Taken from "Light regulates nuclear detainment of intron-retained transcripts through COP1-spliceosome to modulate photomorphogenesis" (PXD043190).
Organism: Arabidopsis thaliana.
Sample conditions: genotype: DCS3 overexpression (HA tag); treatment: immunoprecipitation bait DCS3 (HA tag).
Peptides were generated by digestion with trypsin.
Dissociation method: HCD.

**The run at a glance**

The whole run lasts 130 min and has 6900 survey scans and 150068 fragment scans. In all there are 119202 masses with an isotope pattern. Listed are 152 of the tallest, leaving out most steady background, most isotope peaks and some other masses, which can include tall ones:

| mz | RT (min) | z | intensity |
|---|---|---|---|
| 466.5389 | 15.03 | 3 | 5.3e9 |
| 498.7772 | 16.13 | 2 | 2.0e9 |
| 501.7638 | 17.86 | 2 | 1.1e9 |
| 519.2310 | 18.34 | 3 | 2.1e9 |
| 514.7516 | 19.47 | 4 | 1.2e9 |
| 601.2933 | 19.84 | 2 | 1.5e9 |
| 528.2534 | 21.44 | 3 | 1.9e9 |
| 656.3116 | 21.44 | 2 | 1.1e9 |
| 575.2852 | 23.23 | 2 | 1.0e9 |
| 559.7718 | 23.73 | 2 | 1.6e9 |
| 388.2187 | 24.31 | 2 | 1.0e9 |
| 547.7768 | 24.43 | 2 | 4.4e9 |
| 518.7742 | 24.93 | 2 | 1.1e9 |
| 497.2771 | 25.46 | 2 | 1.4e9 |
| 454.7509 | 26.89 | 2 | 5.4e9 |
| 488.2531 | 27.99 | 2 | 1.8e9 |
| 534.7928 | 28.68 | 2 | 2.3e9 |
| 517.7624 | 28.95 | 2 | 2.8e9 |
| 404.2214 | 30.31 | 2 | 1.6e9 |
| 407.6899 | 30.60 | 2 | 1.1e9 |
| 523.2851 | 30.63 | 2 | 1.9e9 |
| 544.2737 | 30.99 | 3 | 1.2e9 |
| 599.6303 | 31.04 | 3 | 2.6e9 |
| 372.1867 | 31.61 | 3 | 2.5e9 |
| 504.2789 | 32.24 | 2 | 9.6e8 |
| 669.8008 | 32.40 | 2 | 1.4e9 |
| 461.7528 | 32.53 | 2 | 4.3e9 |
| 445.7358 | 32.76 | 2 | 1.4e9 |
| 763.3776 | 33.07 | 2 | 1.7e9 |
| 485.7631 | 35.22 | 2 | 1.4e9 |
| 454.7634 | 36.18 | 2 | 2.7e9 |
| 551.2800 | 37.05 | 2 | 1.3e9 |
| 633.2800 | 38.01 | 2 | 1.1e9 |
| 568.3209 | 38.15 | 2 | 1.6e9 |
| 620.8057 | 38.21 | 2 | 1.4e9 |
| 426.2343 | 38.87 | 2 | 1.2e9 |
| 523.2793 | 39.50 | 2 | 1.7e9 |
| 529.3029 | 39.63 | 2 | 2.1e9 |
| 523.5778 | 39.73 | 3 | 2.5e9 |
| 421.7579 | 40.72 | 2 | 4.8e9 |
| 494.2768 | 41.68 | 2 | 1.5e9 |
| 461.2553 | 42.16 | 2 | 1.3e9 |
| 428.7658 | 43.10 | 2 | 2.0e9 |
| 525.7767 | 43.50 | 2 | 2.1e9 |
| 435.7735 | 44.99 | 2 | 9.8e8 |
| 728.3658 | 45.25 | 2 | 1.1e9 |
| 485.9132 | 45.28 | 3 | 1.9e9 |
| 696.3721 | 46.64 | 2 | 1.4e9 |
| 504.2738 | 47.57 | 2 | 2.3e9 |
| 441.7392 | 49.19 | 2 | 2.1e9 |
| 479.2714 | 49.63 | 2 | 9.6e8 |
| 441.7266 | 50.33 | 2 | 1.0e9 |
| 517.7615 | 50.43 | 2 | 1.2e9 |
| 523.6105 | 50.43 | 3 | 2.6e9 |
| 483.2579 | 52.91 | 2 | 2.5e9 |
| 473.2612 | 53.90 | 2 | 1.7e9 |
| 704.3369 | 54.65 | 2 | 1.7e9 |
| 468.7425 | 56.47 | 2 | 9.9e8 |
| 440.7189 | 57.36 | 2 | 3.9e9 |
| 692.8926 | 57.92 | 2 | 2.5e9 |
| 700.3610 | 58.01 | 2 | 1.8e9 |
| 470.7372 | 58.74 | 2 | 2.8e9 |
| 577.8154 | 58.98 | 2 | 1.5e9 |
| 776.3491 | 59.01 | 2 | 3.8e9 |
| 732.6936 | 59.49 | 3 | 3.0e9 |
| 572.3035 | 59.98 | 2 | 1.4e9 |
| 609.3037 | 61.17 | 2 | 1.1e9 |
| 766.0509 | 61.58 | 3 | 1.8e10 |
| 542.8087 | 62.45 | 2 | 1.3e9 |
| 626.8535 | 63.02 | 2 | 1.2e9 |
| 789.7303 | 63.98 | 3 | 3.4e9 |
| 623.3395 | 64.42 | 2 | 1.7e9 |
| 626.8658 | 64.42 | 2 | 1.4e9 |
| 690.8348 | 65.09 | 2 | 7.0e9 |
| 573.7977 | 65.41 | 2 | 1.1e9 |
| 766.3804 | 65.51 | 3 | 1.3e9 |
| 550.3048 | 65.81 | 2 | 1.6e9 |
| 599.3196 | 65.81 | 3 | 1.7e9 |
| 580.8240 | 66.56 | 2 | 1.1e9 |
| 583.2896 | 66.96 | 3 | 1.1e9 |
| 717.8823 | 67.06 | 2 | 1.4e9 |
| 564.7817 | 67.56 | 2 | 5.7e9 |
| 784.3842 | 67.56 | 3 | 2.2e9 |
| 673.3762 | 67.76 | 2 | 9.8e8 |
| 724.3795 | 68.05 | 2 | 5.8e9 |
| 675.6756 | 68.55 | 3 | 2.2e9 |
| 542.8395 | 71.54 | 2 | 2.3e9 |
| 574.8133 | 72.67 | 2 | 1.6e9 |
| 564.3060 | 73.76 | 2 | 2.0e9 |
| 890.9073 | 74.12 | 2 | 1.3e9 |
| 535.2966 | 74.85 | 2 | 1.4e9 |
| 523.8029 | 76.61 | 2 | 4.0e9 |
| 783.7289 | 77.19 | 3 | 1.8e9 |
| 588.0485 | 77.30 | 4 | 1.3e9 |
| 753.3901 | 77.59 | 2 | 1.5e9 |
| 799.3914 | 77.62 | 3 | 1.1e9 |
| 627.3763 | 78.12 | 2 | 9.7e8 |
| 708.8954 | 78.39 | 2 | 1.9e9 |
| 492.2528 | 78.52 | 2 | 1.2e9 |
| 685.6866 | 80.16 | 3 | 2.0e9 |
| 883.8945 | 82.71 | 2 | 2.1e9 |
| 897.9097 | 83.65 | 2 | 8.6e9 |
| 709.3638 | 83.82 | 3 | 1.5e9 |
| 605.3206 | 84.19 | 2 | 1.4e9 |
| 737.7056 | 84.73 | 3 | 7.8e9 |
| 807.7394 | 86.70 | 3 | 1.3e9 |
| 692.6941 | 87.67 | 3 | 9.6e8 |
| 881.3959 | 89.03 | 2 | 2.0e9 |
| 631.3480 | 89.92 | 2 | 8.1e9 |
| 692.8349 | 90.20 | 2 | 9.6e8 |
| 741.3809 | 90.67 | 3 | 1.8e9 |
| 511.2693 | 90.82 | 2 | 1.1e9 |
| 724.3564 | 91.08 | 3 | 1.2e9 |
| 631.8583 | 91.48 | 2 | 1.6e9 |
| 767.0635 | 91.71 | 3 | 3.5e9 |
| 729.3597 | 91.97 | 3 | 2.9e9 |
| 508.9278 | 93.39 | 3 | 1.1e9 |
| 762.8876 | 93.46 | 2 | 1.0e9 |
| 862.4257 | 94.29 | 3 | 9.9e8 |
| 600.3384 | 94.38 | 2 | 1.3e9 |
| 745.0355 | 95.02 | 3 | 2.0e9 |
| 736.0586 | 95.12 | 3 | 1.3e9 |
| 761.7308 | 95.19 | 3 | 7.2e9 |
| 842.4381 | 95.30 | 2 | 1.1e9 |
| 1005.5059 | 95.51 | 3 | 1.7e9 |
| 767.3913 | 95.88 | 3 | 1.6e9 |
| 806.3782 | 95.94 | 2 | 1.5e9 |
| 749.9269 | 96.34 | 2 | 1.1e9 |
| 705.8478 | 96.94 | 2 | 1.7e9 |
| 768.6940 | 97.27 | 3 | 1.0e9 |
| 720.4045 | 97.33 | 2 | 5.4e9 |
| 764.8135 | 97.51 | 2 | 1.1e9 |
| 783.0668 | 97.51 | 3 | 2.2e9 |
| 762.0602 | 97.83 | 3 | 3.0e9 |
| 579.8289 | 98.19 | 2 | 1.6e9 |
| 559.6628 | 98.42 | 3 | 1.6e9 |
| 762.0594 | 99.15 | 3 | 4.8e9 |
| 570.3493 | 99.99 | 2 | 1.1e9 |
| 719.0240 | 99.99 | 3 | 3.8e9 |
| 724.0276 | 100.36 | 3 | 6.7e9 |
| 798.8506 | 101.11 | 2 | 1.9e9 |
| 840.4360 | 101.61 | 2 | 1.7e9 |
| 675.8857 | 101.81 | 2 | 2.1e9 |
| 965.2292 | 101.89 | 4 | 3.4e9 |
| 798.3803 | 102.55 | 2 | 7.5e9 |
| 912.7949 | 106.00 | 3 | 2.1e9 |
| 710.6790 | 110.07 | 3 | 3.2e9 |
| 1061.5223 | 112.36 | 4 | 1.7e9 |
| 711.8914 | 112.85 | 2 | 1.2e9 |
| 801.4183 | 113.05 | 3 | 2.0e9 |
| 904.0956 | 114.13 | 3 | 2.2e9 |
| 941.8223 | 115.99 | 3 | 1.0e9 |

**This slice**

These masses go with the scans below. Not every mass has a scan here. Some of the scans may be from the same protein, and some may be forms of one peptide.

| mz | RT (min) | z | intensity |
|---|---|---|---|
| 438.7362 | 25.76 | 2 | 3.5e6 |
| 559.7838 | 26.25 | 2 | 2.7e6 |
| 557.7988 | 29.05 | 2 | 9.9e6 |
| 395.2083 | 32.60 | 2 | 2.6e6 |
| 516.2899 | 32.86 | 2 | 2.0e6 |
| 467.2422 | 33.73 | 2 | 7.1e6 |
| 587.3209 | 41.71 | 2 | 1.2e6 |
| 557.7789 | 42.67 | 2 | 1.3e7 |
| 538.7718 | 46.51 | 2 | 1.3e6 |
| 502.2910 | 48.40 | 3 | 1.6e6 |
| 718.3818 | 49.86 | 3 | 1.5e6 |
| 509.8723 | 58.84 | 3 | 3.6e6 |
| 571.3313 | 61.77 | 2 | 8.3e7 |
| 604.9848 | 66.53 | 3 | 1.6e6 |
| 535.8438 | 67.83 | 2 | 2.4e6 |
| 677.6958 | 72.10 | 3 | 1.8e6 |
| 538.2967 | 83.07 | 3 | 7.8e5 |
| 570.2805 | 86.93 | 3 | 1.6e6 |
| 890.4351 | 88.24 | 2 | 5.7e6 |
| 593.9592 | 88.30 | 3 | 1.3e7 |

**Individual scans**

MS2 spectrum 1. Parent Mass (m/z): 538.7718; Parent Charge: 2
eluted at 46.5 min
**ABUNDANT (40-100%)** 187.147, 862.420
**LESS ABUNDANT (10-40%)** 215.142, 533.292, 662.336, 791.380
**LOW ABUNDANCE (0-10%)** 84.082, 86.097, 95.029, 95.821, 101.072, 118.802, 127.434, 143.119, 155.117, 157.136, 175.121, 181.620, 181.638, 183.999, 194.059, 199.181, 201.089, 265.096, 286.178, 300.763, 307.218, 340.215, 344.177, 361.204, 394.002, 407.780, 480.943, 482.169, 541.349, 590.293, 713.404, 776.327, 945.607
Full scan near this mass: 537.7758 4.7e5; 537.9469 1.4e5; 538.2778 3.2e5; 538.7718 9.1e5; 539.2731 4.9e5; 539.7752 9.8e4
Annotation: a2 = 187.147 | y7 = 862.420 | b2 = 215.142 | y6 = 791.380 | y5 = 662.336 | y4 = 533.292 | y1 = 175.121 | Imm-L/I = 86.097 | int(AE) = 201.089 | b3 = 286.178 | y2-NH3 = 344.177 | y2 = 361.204
Sequence: TLAEETAWR
Estimated probability: 99%
From: NAD(P)-binding Rossmann-fold superfamily protein (At1g66800, F4HQ07)

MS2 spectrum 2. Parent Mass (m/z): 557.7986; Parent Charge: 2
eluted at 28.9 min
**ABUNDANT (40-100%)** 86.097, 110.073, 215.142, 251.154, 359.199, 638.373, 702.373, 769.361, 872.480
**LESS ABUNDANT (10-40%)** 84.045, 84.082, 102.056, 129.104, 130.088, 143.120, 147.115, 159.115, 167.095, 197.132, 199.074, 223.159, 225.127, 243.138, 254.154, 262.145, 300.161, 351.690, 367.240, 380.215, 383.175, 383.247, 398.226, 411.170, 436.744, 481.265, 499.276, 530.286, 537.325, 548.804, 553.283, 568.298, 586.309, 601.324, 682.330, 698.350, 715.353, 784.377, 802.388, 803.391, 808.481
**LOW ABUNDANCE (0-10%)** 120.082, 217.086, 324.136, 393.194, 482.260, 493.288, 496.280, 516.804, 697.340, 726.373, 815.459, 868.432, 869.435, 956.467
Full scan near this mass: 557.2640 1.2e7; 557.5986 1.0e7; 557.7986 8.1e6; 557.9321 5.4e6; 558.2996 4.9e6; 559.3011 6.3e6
Annotation: y6 = 702.373 | a2 = 215.142 | Imm-H = 110.073 | Imm-L/I = 86.097 | y8 = 872.480 | y6-CH4SO = 638.373 | y8-CH4SO = 808.481 | a1 = 102.056 | b2-H2O = 225.127 | y5 = 601.324 | y1 = 147.115 | b3 = 300.161 | Imm-E-H2O = 84.045 | b2 = 243.138 | prec-H2O++ = 548.804 | y8++ = 436.744 | y3 = 383.247 | y1-NH3 = 130.088 | Imm-K-NH3 = 84.082 | y5-CH4SO = 537.325 | y6++ = 351.690 | y4 = 530.286 | y1-H2O = 129.104 | b5-H2O = 496.280 | b8 = 869.435 | y9++ = 493.288 | y7 = 815.459
Sequence: ELGITAM(+15.99)HVK
Estimated probability: 99%
From: Small ribosomal subunit protein uS11z (RPS14A, Q9SIH0) (or a close relative)

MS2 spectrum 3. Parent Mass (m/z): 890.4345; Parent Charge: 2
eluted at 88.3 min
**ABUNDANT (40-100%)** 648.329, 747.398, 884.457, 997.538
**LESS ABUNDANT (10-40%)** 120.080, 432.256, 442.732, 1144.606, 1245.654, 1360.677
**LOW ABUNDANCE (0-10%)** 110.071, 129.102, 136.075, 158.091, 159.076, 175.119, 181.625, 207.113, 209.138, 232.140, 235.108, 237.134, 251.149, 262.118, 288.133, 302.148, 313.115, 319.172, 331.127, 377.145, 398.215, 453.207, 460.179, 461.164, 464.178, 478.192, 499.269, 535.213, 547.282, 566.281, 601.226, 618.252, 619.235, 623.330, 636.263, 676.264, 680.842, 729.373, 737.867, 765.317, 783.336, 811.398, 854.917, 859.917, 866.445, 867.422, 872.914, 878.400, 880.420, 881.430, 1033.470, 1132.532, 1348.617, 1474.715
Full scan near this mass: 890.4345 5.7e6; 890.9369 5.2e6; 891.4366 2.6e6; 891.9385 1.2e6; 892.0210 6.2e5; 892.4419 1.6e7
Annotation: y8 = 884.457 | y9 = 997.538 | y7 = 747.398 | y6 = 648.329 | y4 = 432.256 | y10 = 1144.606 | Imm-F = 120.080 | y11 = 1245.654 | y12 = 1360.677 | y8++ = 442.732 | Imm-H = 110.071 | y3 = 319.172 | b3-H2O = 288.133 | y14++ = 811.398 | b9 = 1033.470 | y1 = 175.119 | int(FN) = 262.118 | y5 = 547.282 | y13 = 1474.715 | y13++ = 737.867 | y11++ = 623.330 | int(FND) = 377.145 | prec-H2O++ = 881.430 | b6 = 636.263 | y12++ = 680.842 | y9++ = 499.269 | y8-NH3 = 867.422 | b7-H2O = 765.317 | y15++ = 854.917 | b10 = 1132.532 | int(HV) = 237.134 | b6-H2O = 618.252 | int(SFND) = 464.178 | int(NDT) = 331.127 | b5 = 535.213 | int(NDT-H2O) = 313.115 | b7 = 783.336 | y8-H2O = 866.445 | y1-NH3 = 158.091 | b2 = 159.076 | int(SF-CO) = 207.113 | b12 = 1348.617 | y3-NH3 = 302.148 | int(HVTD) = 453.207 | int(SF) = 235.108 | int(IH) = 251.149 | y2 = 232.140 | b8-H2O = 878.400 | int(FNDT) = 478.192 | int(HV-CO) = 209.138 | int(FIH) = 398.215 | b6-NH3 = 619.235
Sequence: ASFNDTFIHVTDLSGR
Estimated probability: 99%
From: Small ribosomal subunit protein uS11z (RPS14A, Q9SIH0) (or a close relative)

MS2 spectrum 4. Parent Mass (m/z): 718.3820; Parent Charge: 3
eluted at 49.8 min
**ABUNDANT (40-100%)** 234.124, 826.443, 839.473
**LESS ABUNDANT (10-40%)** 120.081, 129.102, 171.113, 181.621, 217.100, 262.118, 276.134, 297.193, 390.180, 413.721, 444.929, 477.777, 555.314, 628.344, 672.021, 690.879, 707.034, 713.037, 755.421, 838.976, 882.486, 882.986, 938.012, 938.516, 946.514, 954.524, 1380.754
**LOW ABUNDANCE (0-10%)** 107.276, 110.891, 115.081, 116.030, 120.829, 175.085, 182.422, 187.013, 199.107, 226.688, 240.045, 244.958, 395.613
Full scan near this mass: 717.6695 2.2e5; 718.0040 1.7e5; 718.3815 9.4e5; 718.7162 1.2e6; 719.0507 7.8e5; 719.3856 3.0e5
Annotation: y7 = 826.443 | a2 = 234.124 | y17-NH3++ 13C = 938.516 | y16++ 13C = 882.986 | y5 = 628.344 | y12 = 1380.754 | y12++ = 690.879 | y16++ = 882.486 | y17-NH3++ = 938.012 | y15++ = 838.976 | int(PAK) = 297.193 | b2 = 262.118 | b3 = 390.180 | int(PLTDK) = 555.314 | y8 = 954.524 | int(PT-CO) = 171.113 | y7++ = 413.721 | Imm-F = 120.081 | y8++ = 477.777 | int(FQ) = 276.134 | y17++ = 946.514 | int(PT) = 199.107
Sequence: NFQSPAKPLTDKPTPELNR
Estimated probability: 90%
From: LIM domain-containing protein WLIM2a (WLIN2A, O04193)

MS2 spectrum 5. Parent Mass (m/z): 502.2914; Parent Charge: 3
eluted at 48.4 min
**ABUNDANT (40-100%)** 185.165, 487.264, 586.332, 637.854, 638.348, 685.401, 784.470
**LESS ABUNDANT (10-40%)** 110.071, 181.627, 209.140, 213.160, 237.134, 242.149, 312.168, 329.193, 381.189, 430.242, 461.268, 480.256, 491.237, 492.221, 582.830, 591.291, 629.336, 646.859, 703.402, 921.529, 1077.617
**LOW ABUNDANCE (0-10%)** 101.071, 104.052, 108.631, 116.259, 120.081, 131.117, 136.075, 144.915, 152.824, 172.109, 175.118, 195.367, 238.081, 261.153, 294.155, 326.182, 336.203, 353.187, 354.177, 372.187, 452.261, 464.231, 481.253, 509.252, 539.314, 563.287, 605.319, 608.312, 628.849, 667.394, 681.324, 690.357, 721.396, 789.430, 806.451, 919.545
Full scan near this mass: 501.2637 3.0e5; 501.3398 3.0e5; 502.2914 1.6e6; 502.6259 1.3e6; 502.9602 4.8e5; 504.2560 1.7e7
Annotation: a2 = 185.165 | y7 = 685.401 | y13-NH3++ = 638.348 | y8 = 784.470 | y6 = 586.332 | y13-H2O++ = 637.854 | y5 = 487.264 | y12++ = 582.830 | y9++ = 461.268 | y9 = 921.529 | b2 = 213.160 | y3 = 329.193 | Imm-H = 110.071 | y13++ = 646.859 | y14++ = 703.402 | y3-NH3 = 312.168 | int(SGVH) = 381.189 | int(VH) = 237.134 | int(LQ) = 242.149 | y11 = 1077.617 | int(VH-CO) = 209.140 | y4 = 430.242 | y9-H2O++ = 452.261 | b7 = 721.396 | y11++ = 539.314 | y1 = 175.118 | int(QSGV) = 372.187 | b13-NH3++ = 628.849 | Imm-Q = 101.071 | y7-H2O = 667.394 | b9 = 919.545 | int(VHV) = 336.203 | int(GVH) = 294.155
Sequence: VLQSGVHVVVGTPGR
Estimated probability: 99%
From: Eukaryotic initiation factor 4A-3 (TIF4A-3, Q9CAI7)

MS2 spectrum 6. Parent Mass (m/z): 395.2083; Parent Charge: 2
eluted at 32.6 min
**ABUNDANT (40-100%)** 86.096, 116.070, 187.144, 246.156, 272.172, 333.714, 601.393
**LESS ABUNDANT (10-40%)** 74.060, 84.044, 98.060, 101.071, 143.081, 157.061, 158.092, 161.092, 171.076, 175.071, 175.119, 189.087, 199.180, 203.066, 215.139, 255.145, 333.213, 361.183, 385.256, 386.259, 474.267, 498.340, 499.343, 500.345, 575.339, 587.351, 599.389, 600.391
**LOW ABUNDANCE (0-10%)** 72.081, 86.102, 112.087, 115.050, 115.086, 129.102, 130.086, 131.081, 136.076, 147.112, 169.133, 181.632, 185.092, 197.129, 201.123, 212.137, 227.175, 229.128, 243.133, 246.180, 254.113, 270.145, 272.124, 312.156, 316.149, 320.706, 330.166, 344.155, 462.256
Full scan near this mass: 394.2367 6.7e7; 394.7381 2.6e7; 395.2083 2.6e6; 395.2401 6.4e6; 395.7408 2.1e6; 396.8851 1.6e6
Annotation: Imm-L/I = 86.096 | y2 = 246.156 | y1 = 175.119 | y3 = 361.183 | y4 = 474.267 | y5 = 587.351 | b2 = 203.066 | a2 = 175.071 | y1-NH3 = 158.092 | y3-NH3 = 344.155 | Imm-R-NH3 = 112.087 | y2-NH3 = 229.128 | b3 = 316.149
Sequence: SDLLDAR
Estimated probability: 90%
From: Ras-related protein RABF2b (RABF2B, Q9SN68) (or a close relative)

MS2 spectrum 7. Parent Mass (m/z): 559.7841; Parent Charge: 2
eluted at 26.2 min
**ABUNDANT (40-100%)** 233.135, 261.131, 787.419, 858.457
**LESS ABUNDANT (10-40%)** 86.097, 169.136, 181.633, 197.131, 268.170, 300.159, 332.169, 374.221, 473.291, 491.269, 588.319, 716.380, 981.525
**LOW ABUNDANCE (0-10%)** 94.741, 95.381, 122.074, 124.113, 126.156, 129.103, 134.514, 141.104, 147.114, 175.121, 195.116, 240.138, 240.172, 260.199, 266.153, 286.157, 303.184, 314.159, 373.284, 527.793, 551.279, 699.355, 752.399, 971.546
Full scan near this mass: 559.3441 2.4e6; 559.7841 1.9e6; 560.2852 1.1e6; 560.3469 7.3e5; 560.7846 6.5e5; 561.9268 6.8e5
Annotation: y8 = 858.457 | a2 = 233.135 | y7 = 787.419 | b2 = 261.131 | b3 = 332.169 | y6 = 716.380 | y4 = 473.291 | y5 = 588.319 | Imm-L/I = 86.097 | b3-CH4SO = 268.170 | b2-CH4SO = 197.131 | y3 = 374.221 | y1 = 175.121 | y9 = 971.546 | y6-NH3 = 699.355 | prec-CH4SO++ = 527.793 | prec-NH3++ = 551.279 | y2 = 303.184 | y2-NH3 = 286.157 | b3-H2O = 314.159
Sequence: M(+15.99)LAAQDVAQR
Estimated probability: 99%
From: Small ribosomal subunit protein uS11z (RPS14A, Q9SIH0) (or a close relative)

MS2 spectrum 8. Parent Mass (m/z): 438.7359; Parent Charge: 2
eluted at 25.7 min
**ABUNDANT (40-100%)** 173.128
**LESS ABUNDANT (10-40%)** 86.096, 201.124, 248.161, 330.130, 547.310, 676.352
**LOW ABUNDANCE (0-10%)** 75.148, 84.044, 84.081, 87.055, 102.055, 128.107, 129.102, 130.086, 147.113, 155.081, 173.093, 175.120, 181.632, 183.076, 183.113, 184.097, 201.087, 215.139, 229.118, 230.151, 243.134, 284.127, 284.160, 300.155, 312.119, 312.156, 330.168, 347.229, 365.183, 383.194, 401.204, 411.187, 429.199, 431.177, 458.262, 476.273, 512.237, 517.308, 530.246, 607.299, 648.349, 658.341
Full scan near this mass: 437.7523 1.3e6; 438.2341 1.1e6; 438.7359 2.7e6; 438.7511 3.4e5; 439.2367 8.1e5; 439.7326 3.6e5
Annotation: a2 = 173.128 | y6 = 676.352 | y2 = 248.161 | Imm-L/I = 86.096 | b2 = 201.124 | y5 = 547.310 | int(EAE) = 330.130 | y6-H2O = 658.341 | y3 = 347.229 | y1 = 147.113 | int(EA) = 201.087 | int(EAE-H2O) = 312.119 | y4 = 476.273 | y1-H2O = 129.102 | Imm-K-NH3 = 84.081 | Imm-E = 102.055 | y2-H2O = 230.151 | b4 = 401.204 | int(EA-H2O) = 183.076 | b5-H2O = 512.237 | b4-H2O = 383.194 | y1-NH3 = 130.086 | int(LE-CO) = 215.139 | b2-H2O = 183.113 | int(EA-CO) = 173.093 | y4-H2O = 458.262 | int(EAEV) = 429.199 | b3 = 330.168 | int(AEV) = 300.155 | Imm-E-H2O = 84.044 | b5 = 530.246 | int(LE) = 243.134 | b3-H2O = 312.156 | int(EV) = 229.118
Sequence: SLEAEVTK
Estimated probability: 99%
From: AtTam37 zinc finger domain-containing protein (Q9FN40)

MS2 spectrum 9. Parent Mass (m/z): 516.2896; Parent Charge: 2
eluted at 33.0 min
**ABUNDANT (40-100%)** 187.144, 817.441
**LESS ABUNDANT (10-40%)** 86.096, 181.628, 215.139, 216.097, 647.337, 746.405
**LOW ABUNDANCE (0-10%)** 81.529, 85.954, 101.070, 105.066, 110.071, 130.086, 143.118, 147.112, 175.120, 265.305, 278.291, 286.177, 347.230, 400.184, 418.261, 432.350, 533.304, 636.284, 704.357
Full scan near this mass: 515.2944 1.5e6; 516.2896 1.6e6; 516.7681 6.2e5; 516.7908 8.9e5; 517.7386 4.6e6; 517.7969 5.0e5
Annotation: a2 = 187.144 | y8 = 817.441 | b2 = 215.139 | y6 = 647.337 | y7 = 746.405 | Imm-L/I = 86.096 | b3 = 286.177 | y3 = 347.230 | y4 = 418.261 | y1 = 147.112 | y1-NH3 = 130.086 | int(AVND) = 400.184
Sequence: TLAVNDATVK
Estimated probability: 99%
From: Ras-related protein RABF2b (RABF2B, Q9SN68) (or a close relative)

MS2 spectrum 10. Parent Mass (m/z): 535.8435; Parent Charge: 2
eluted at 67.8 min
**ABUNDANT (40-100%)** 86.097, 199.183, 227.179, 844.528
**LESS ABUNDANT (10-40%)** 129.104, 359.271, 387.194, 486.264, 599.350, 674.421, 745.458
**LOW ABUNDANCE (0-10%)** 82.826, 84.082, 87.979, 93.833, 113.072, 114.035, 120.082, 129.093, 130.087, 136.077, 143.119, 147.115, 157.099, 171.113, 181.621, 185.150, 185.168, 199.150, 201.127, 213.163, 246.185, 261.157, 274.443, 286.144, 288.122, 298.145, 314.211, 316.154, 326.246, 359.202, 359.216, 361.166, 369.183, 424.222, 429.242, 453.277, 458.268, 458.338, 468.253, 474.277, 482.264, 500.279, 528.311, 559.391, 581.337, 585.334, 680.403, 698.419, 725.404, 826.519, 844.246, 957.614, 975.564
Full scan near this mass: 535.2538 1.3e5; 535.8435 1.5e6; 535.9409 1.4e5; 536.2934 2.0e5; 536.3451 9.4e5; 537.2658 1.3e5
Annotation: a2 = 199.183 | Imm-L/I = 86.097 | y8 = 844.528 | b2 = 227.179 | y7 = 745.458 | y1-H2O = 129.104 | y6 = 674.421 | int(VADT) = 387.194 | y3 = 359.271 | y5 = 559.391 | int(IV-CO) = 185.168 | y2 = 246.185 | y9 = 957.614 | y1 = 147.115 | int(IV) = 213.163 | int(DTVI) = 429.242 | int(DTV) = 316.154 | b3 = 326.246 | y4 = 458.338 | Imm-K-NH3 = 84.082 | int(TVI) = 314.211 | int(ADT) = 288.122 | int(VAD) = 286.144 | int(DTV-H2O) = 298.145 | y8-H2O = 826.519 | y1-NH3 = 130.087 | int(TV) = 201.127
Sequence: IIVADTVIVK
Estimated probability: 99%
From: Translation initiation factor eIF2B subunit delta (At5g38640, A0A654G655)

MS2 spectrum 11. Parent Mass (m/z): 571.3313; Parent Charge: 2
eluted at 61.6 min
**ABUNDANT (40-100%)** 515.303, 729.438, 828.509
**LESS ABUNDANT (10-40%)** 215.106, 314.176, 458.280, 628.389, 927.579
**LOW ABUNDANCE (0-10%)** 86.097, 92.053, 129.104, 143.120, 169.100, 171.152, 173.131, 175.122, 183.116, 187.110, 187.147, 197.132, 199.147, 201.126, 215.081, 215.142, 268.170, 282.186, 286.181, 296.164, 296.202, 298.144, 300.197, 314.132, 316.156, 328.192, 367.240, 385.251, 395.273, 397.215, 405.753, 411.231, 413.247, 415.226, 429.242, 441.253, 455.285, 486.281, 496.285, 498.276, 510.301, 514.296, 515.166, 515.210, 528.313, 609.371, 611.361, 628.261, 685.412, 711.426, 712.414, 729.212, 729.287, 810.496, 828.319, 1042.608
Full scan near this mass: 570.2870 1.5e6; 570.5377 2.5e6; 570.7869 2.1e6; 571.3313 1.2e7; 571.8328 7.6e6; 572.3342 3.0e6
Annotation: y7 = 729.438 | y5 = 515.303 | y8 = 828.509 | b3 = 314.176 | y6 = 628.389 | b2 = 215.106 | y4 = 458.280 | y9 = 927.579 | a2 = 187.110 | int(VV-CO) = 171.152 | y10 = 1042.608 | y1 = 175.122 | y5-NH3 = 498.276 | int(DVVT) = 415.226 | a3 = 286.181 | int(VV) = 199.147 | b5-H2O = 496.285 | int(VT) = 201.126 | b4 = 413.247 | a4 = 385.251 | int(VVT-H2O) = 282.186 | b5 = 514.296 | int(VVT) = 300.197 | y4-NH3 = 441.253 | int(TL) = 215.142 | int(TL-CO) = 187.147 | y9-H2O++ = 455.285 | y8-H2O++ = 405.753 | int(LGP) = 268.170 | y7-H2O = 711.426 | y8-H2O = 810.496 | Imm-L/I = 86.097 | int(TL-H2O) = 197.132 | y7-NH3 = 712.414 | int(VT-H2O) = 183.116 | int(VT-CO) = 173.131 | b6-H2O = 609.371 | b3-H2O = 296.164 | y6-NH3 = 611.361
Sequence: VDVVTLGPSVR
Estimated probability: 99%
From: Small ribosomal subunit protein uS11z (RPS14A, Q9SIH0)

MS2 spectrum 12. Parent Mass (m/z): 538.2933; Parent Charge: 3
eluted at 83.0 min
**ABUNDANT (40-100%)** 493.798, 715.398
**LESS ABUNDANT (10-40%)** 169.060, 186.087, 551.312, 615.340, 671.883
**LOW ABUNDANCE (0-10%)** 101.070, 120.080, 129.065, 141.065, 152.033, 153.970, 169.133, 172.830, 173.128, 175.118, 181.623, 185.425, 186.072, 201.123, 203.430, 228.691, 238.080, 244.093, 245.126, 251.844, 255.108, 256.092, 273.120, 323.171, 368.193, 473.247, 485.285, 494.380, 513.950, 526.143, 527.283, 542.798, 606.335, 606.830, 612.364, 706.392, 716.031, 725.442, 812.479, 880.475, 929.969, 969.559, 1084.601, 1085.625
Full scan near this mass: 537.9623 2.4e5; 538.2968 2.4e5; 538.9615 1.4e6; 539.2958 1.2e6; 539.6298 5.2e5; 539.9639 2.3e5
Annotation: none
Sequence: no confident match

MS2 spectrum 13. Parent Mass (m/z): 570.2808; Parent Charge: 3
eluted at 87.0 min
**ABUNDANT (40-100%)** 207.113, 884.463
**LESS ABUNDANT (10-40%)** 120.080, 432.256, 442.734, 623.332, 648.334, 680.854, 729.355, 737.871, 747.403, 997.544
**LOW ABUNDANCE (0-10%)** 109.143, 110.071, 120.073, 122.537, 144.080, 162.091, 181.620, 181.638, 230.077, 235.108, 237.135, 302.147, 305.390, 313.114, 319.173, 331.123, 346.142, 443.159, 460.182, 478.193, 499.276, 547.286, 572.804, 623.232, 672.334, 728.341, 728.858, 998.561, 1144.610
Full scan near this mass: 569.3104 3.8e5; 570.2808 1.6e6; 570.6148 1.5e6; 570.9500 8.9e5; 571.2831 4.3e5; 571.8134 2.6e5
Relative to scan 3, this peptide measures about 71.03 Da lighter. Shared peaks include that scan's y8, y8++, y9, y9++, y10, y11++, y12++ and y13++.
Annotation: a2 = 207.113 | y8 = 884.463 | y13++ = 737.871 | y6 = 648.334 | y7 = 747.403 | y8++ = 442.734 | Imm-F = 120.080 | y4 = 432.256 | y11++ = 623.332 | y9 = 997.544 | y12++ = 680.854 | y13-NH3++ = 729.355 | int(NDT-H2O) = 313.114 | b2 = 235.108 | y9++ = 499.276 | int(ND) = 230.077 | Imm-H = 110.071 | y5 = 547.286 | y10 = 1144.610 | y13-H2O++ = 728.858 | int(NDT) = 331.123 | y10++ = 572.804 | y3 = 319.173 | int(FNDT) = 478.193 | int(HV) = 237.135 | y12-NH3++ = 672.334 | y3-NH3 = 302.147
Sequence: SFNDTFIHVTDLSGR
Estimated probability: 99%
From: Small ribosomal subunit protein uS11z (RPS14A, Q9SIH0) (or a close relative)

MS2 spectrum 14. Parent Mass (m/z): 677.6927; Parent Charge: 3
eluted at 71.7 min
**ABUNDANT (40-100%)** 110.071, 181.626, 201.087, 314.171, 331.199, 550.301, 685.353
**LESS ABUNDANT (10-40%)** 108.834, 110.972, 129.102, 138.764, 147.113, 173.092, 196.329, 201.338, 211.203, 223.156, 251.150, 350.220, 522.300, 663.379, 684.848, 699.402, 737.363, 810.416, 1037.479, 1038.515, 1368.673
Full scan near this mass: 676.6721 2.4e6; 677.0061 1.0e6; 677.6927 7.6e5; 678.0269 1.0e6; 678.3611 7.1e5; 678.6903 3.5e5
Annotation: y3 = 331.199 | Imm-H = 110.071 | b5 = 550.301 | b2 = 201.087 | b3 = 314.171 | y7 = 699.402 | int(LVH) = 350.220 | b6 = 663.379 | int(HL) = 251.150 | y13++ = 684.848 | b14-NH3++ = 737.363 | int(HL-CO) = 223.156 | y1 = 147.113 | a2 = 173.092 | a5 = 522.300 | y1-H2O = 129.102
Sequence: AELVHLPSSFNHSAPLPSK
Estimated probability: 90%
From: AtTam37 zinc finger domain-containing protein (Q9FN40)

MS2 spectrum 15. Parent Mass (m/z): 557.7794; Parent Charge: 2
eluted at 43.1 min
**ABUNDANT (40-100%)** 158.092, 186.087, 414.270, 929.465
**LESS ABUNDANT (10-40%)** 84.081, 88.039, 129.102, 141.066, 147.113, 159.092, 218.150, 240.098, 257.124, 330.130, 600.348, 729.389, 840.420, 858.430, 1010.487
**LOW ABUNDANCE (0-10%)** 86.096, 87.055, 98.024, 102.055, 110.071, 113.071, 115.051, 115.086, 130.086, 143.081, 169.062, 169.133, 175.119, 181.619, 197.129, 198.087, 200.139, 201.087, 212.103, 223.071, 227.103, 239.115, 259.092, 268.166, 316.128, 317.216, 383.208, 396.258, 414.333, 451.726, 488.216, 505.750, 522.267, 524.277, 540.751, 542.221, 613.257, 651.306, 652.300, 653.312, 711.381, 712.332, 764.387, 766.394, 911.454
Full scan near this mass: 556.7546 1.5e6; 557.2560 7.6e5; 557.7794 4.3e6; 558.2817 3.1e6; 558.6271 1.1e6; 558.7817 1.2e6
Annotation: y4 = 414.270 | a2 = 158.092 | b2 = 186.087 | y8 = 929.465 | y7 = 858.430 | y5 = 600.348 | y6 = 729.389 | y2 = 218.150 | b3 = 257.124 | b3-NH3 = 240.098 | y1-H2O = 129.102 | y1 = 147.113 | Imm-W = 159.092 | y7-H2O = 840.420 | int(AEE) = 330.130 | Imm-K-NH3 = 84.081 | a1 = 87.055 | int(AE) = 201.087 | int(PVA) = 268.166 | y6-H2O = 711.381 | y1-NH3 = 130.086 | int(PV-CO) = 169.133 | int(PV) = 197.129 | Imm-E = 102.055 | y4-H2O = 396.258 | b2-NH3 = 169.062 | int(EW) = 316.128 | int(AA) = 143.081 | b3-H2O = 239.115 | y3 = 317.216 | int(WPV) = 383.208 | int(EEWP) = 542.221 | int(AA-CO) = 115.086 | int(EE) = 259.092 | y8-H2O = 911.454 | y2-H2O = 200.139
Sequence: NAAEEWPVAK
Estimated probability: 99%
From: Proton pump-interactor 1 (PPI1, O23144)

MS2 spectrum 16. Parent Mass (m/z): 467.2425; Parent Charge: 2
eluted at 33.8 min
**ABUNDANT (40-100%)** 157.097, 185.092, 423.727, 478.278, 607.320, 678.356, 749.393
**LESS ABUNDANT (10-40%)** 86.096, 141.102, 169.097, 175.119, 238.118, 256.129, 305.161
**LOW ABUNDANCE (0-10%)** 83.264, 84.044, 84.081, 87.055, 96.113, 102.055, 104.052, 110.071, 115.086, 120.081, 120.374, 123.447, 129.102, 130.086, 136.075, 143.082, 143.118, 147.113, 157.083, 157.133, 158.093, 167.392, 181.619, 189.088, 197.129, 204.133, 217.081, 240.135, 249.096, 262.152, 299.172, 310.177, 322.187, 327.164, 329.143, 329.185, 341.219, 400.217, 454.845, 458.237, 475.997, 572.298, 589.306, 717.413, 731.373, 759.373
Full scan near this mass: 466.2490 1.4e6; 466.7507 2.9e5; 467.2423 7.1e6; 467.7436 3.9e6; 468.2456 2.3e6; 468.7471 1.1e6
Annotation: y7 = 749.393 | y6 = 678.356 | a2 = 157.097 | y5 = 607.320 | b2 = 185.092 | y4 = 478.278 | y8++ = 423.727 | b3 = 256.129 | y1 = 175.119 | int(PA-CO) = 141.102 | int(PA) = 169.097 | b3-H2O = 238.118 | y2-NH3 = 305.161 | int(AA-CO) = 115.086 | Imm-F = 120.081 | int(PAA) = 240.135 | y2 = 322.187 | y5-H2O = 589.306 | int(AA) = 143.082 | b4 = 327.164 | a4 = 299.172 | prec-H2O++ = 458.237 | Imm-E-H2O = 84.044 | b8 = 759.373 | Imm-E = 102.055 | y1-NH3 = 158.093 | int(AAEG) = 329.143 | a8 = 731.373
Sequence: SPAAEGVFR
Estimated probability: 99%
From: ADP-ribosyl cyclase/cyclic ADP-ribose hydrolase (B7U881)

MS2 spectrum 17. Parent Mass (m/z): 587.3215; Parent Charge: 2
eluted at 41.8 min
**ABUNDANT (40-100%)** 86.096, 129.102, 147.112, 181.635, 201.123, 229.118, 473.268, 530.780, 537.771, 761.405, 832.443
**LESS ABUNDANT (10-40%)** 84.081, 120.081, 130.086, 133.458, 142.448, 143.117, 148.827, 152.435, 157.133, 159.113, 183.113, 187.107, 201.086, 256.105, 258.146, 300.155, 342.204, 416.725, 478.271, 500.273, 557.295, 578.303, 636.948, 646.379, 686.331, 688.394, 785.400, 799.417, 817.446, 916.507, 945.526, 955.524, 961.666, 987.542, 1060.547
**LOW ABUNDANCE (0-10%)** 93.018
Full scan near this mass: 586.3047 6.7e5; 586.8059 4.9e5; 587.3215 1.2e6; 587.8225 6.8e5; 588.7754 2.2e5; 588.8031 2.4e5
Annotation: y7 = 832.443 | y8++ = 473.268 | Imm-L/I = 86.096 | y6 = 761.405 | y9++ = 530.780 | b2 = 229.118 | y1 = 147.112 | a2 = 201.123 | y1-H2O = 129.102 | y8 = 945.526 | y7++ = 416.725 | y5 = 646.379 | y9 = 1060.547 | y2-H2O = 258.146 | y1-NH3 = 130.086 | b7 = 785.400 | int(DLA) = 300.155 | y4-H2O = 500.273 | b3 = 342.204 | Imm-K-NH3 = 84.081
Sequence: LDLADKELEK
Estimated probability: 99%
From: Proton pump-interactor 1 (PPI1, O23144)

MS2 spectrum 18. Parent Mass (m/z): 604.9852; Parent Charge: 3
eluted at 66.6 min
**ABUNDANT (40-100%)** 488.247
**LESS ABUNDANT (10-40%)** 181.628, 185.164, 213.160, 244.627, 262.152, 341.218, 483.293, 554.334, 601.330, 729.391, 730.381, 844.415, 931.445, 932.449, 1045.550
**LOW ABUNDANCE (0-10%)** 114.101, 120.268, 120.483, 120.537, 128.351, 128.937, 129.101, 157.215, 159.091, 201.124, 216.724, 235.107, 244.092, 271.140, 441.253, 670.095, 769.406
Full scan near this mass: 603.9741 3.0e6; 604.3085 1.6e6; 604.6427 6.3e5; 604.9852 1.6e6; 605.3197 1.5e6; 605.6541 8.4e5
Annotation: y4 = 488.247 | y2 = 262.152 | a2 = 185.164 | y4++ = 244.627 | y8 = 931.445 | y5 = 601.330 | y7 = 844.415 | b6 = 554.334 | y6 = 729.391 | b2 = 213.160 | b5 = 483.293 | b3 = 341.218 | int(QAA) = 271.140 | int(DQ) = 244.092 | int(LS) = 201.124
Sequence: LVQAAASQLSDQLPESR
Estimated probability: 99%
From: TOG domain-containing protein (C24_LOCUS22139, A0A5S9Y454)

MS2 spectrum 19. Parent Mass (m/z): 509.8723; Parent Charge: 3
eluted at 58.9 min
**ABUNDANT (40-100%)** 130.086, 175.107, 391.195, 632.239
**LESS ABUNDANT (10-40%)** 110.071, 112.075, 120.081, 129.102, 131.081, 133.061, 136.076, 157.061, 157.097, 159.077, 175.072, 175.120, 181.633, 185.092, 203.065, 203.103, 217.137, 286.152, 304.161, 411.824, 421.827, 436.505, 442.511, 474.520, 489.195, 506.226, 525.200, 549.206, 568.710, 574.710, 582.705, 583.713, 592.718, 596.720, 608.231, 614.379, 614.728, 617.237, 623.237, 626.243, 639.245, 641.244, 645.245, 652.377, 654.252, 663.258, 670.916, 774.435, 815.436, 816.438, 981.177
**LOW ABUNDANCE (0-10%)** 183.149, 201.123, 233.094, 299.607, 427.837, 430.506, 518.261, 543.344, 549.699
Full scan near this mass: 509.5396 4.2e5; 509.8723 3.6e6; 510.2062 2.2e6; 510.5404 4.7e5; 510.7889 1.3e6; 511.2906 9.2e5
Annotation: none
Sequence: no reliable match

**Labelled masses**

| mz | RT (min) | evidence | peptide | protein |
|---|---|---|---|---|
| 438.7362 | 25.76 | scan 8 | SLEAEVTK | AtTam37 zinc finger domain-containing protein (Q9FN40) |
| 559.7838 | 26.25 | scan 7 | M(+15.99)LAAQDVAQR | RPS14A (or a close relative) |
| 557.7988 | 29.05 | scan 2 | ELGITAM(+15.99)HVK | RPS14A (or a close relative) |
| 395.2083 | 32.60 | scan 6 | SDLLDAR | RABF2B (or a close relative) |
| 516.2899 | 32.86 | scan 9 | TLAVNDATVK | RABF2B (or a close relative) |
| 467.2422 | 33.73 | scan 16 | SPAAEGVFR | ADP-ribosyl cyclase/cyclic ADP-ribose hydrolase (B7U881) |
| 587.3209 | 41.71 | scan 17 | LDLADKELEK | PPI1 |
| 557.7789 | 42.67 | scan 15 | NAAEEWPVAK | PPI1 |
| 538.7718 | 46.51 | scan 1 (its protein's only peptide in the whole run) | TLAEETAWR | NAD(P)-binding Rossmann-fold superfamily protein (F4HQ07) (rests on one peptide) |
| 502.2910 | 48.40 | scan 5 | VLQSGVHVVVGTPGR | TIF4A-3 |
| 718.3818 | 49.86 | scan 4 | NFQSPAKPLTDKPTPELNR | WLIN2A |
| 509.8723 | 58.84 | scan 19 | unknown | - |
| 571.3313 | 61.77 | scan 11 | VDVVTLGPSVR | RPS14A |
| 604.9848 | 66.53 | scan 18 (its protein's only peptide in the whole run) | LVQAAASQLSDQLPESR | TOG domain-containing protein (A0A5S9Y454) (rests on one peptide) |
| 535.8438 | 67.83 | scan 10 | IIVADTVIVK | Translation initiation factor eIF2B subunit delta (A0A654G655) |
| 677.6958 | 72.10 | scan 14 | AELVHLPSSFNHSAPLPSK | AtTam37 zinc finger domain-containing protein (Q9FN40) |
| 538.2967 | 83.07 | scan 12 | unknown | - |
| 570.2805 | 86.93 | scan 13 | SFNDTFIHVTDLSGR | RPS14A (or a close relative) |
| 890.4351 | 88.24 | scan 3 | ASFNDTFIHVTDLSGR | RPS14A (or a close relative) |
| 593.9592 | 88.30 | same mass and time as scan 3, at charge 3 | ASFNDTFIHVTDLSGR | RPS14A (or a close relative) |

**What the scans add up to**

- Scans 2, 3, 7, 11 and 13: 5 peptides of Small ribosomal subunit protein uS11z (RPS14A, Q9SIH0). These scans cover residues 11-21, 34-49, 74-83 and 86-95 of its 150 residues. 4 of the peptides could also come from a close relative.
- Scans 6 and 9: 2 peptides of Ras-related protein RABF2b (RABF2B, Q9SN68). These scans cover residues 51-60 and 125-131 of its 200 residues. Each could also come from a close relative.
- Scans 8 and 14: 2 peptides of AtTam37 zinc finger domain-containing protein (Q9FN40). These scans cover residues 148-166 and 345-352 of its 475 residues.
- Scans 15 and 17: 2 peptides of Proton pump-interactor 1 (PPI1, O23144). These scans cover residues 65-74 and 96-105 of its 612 residues.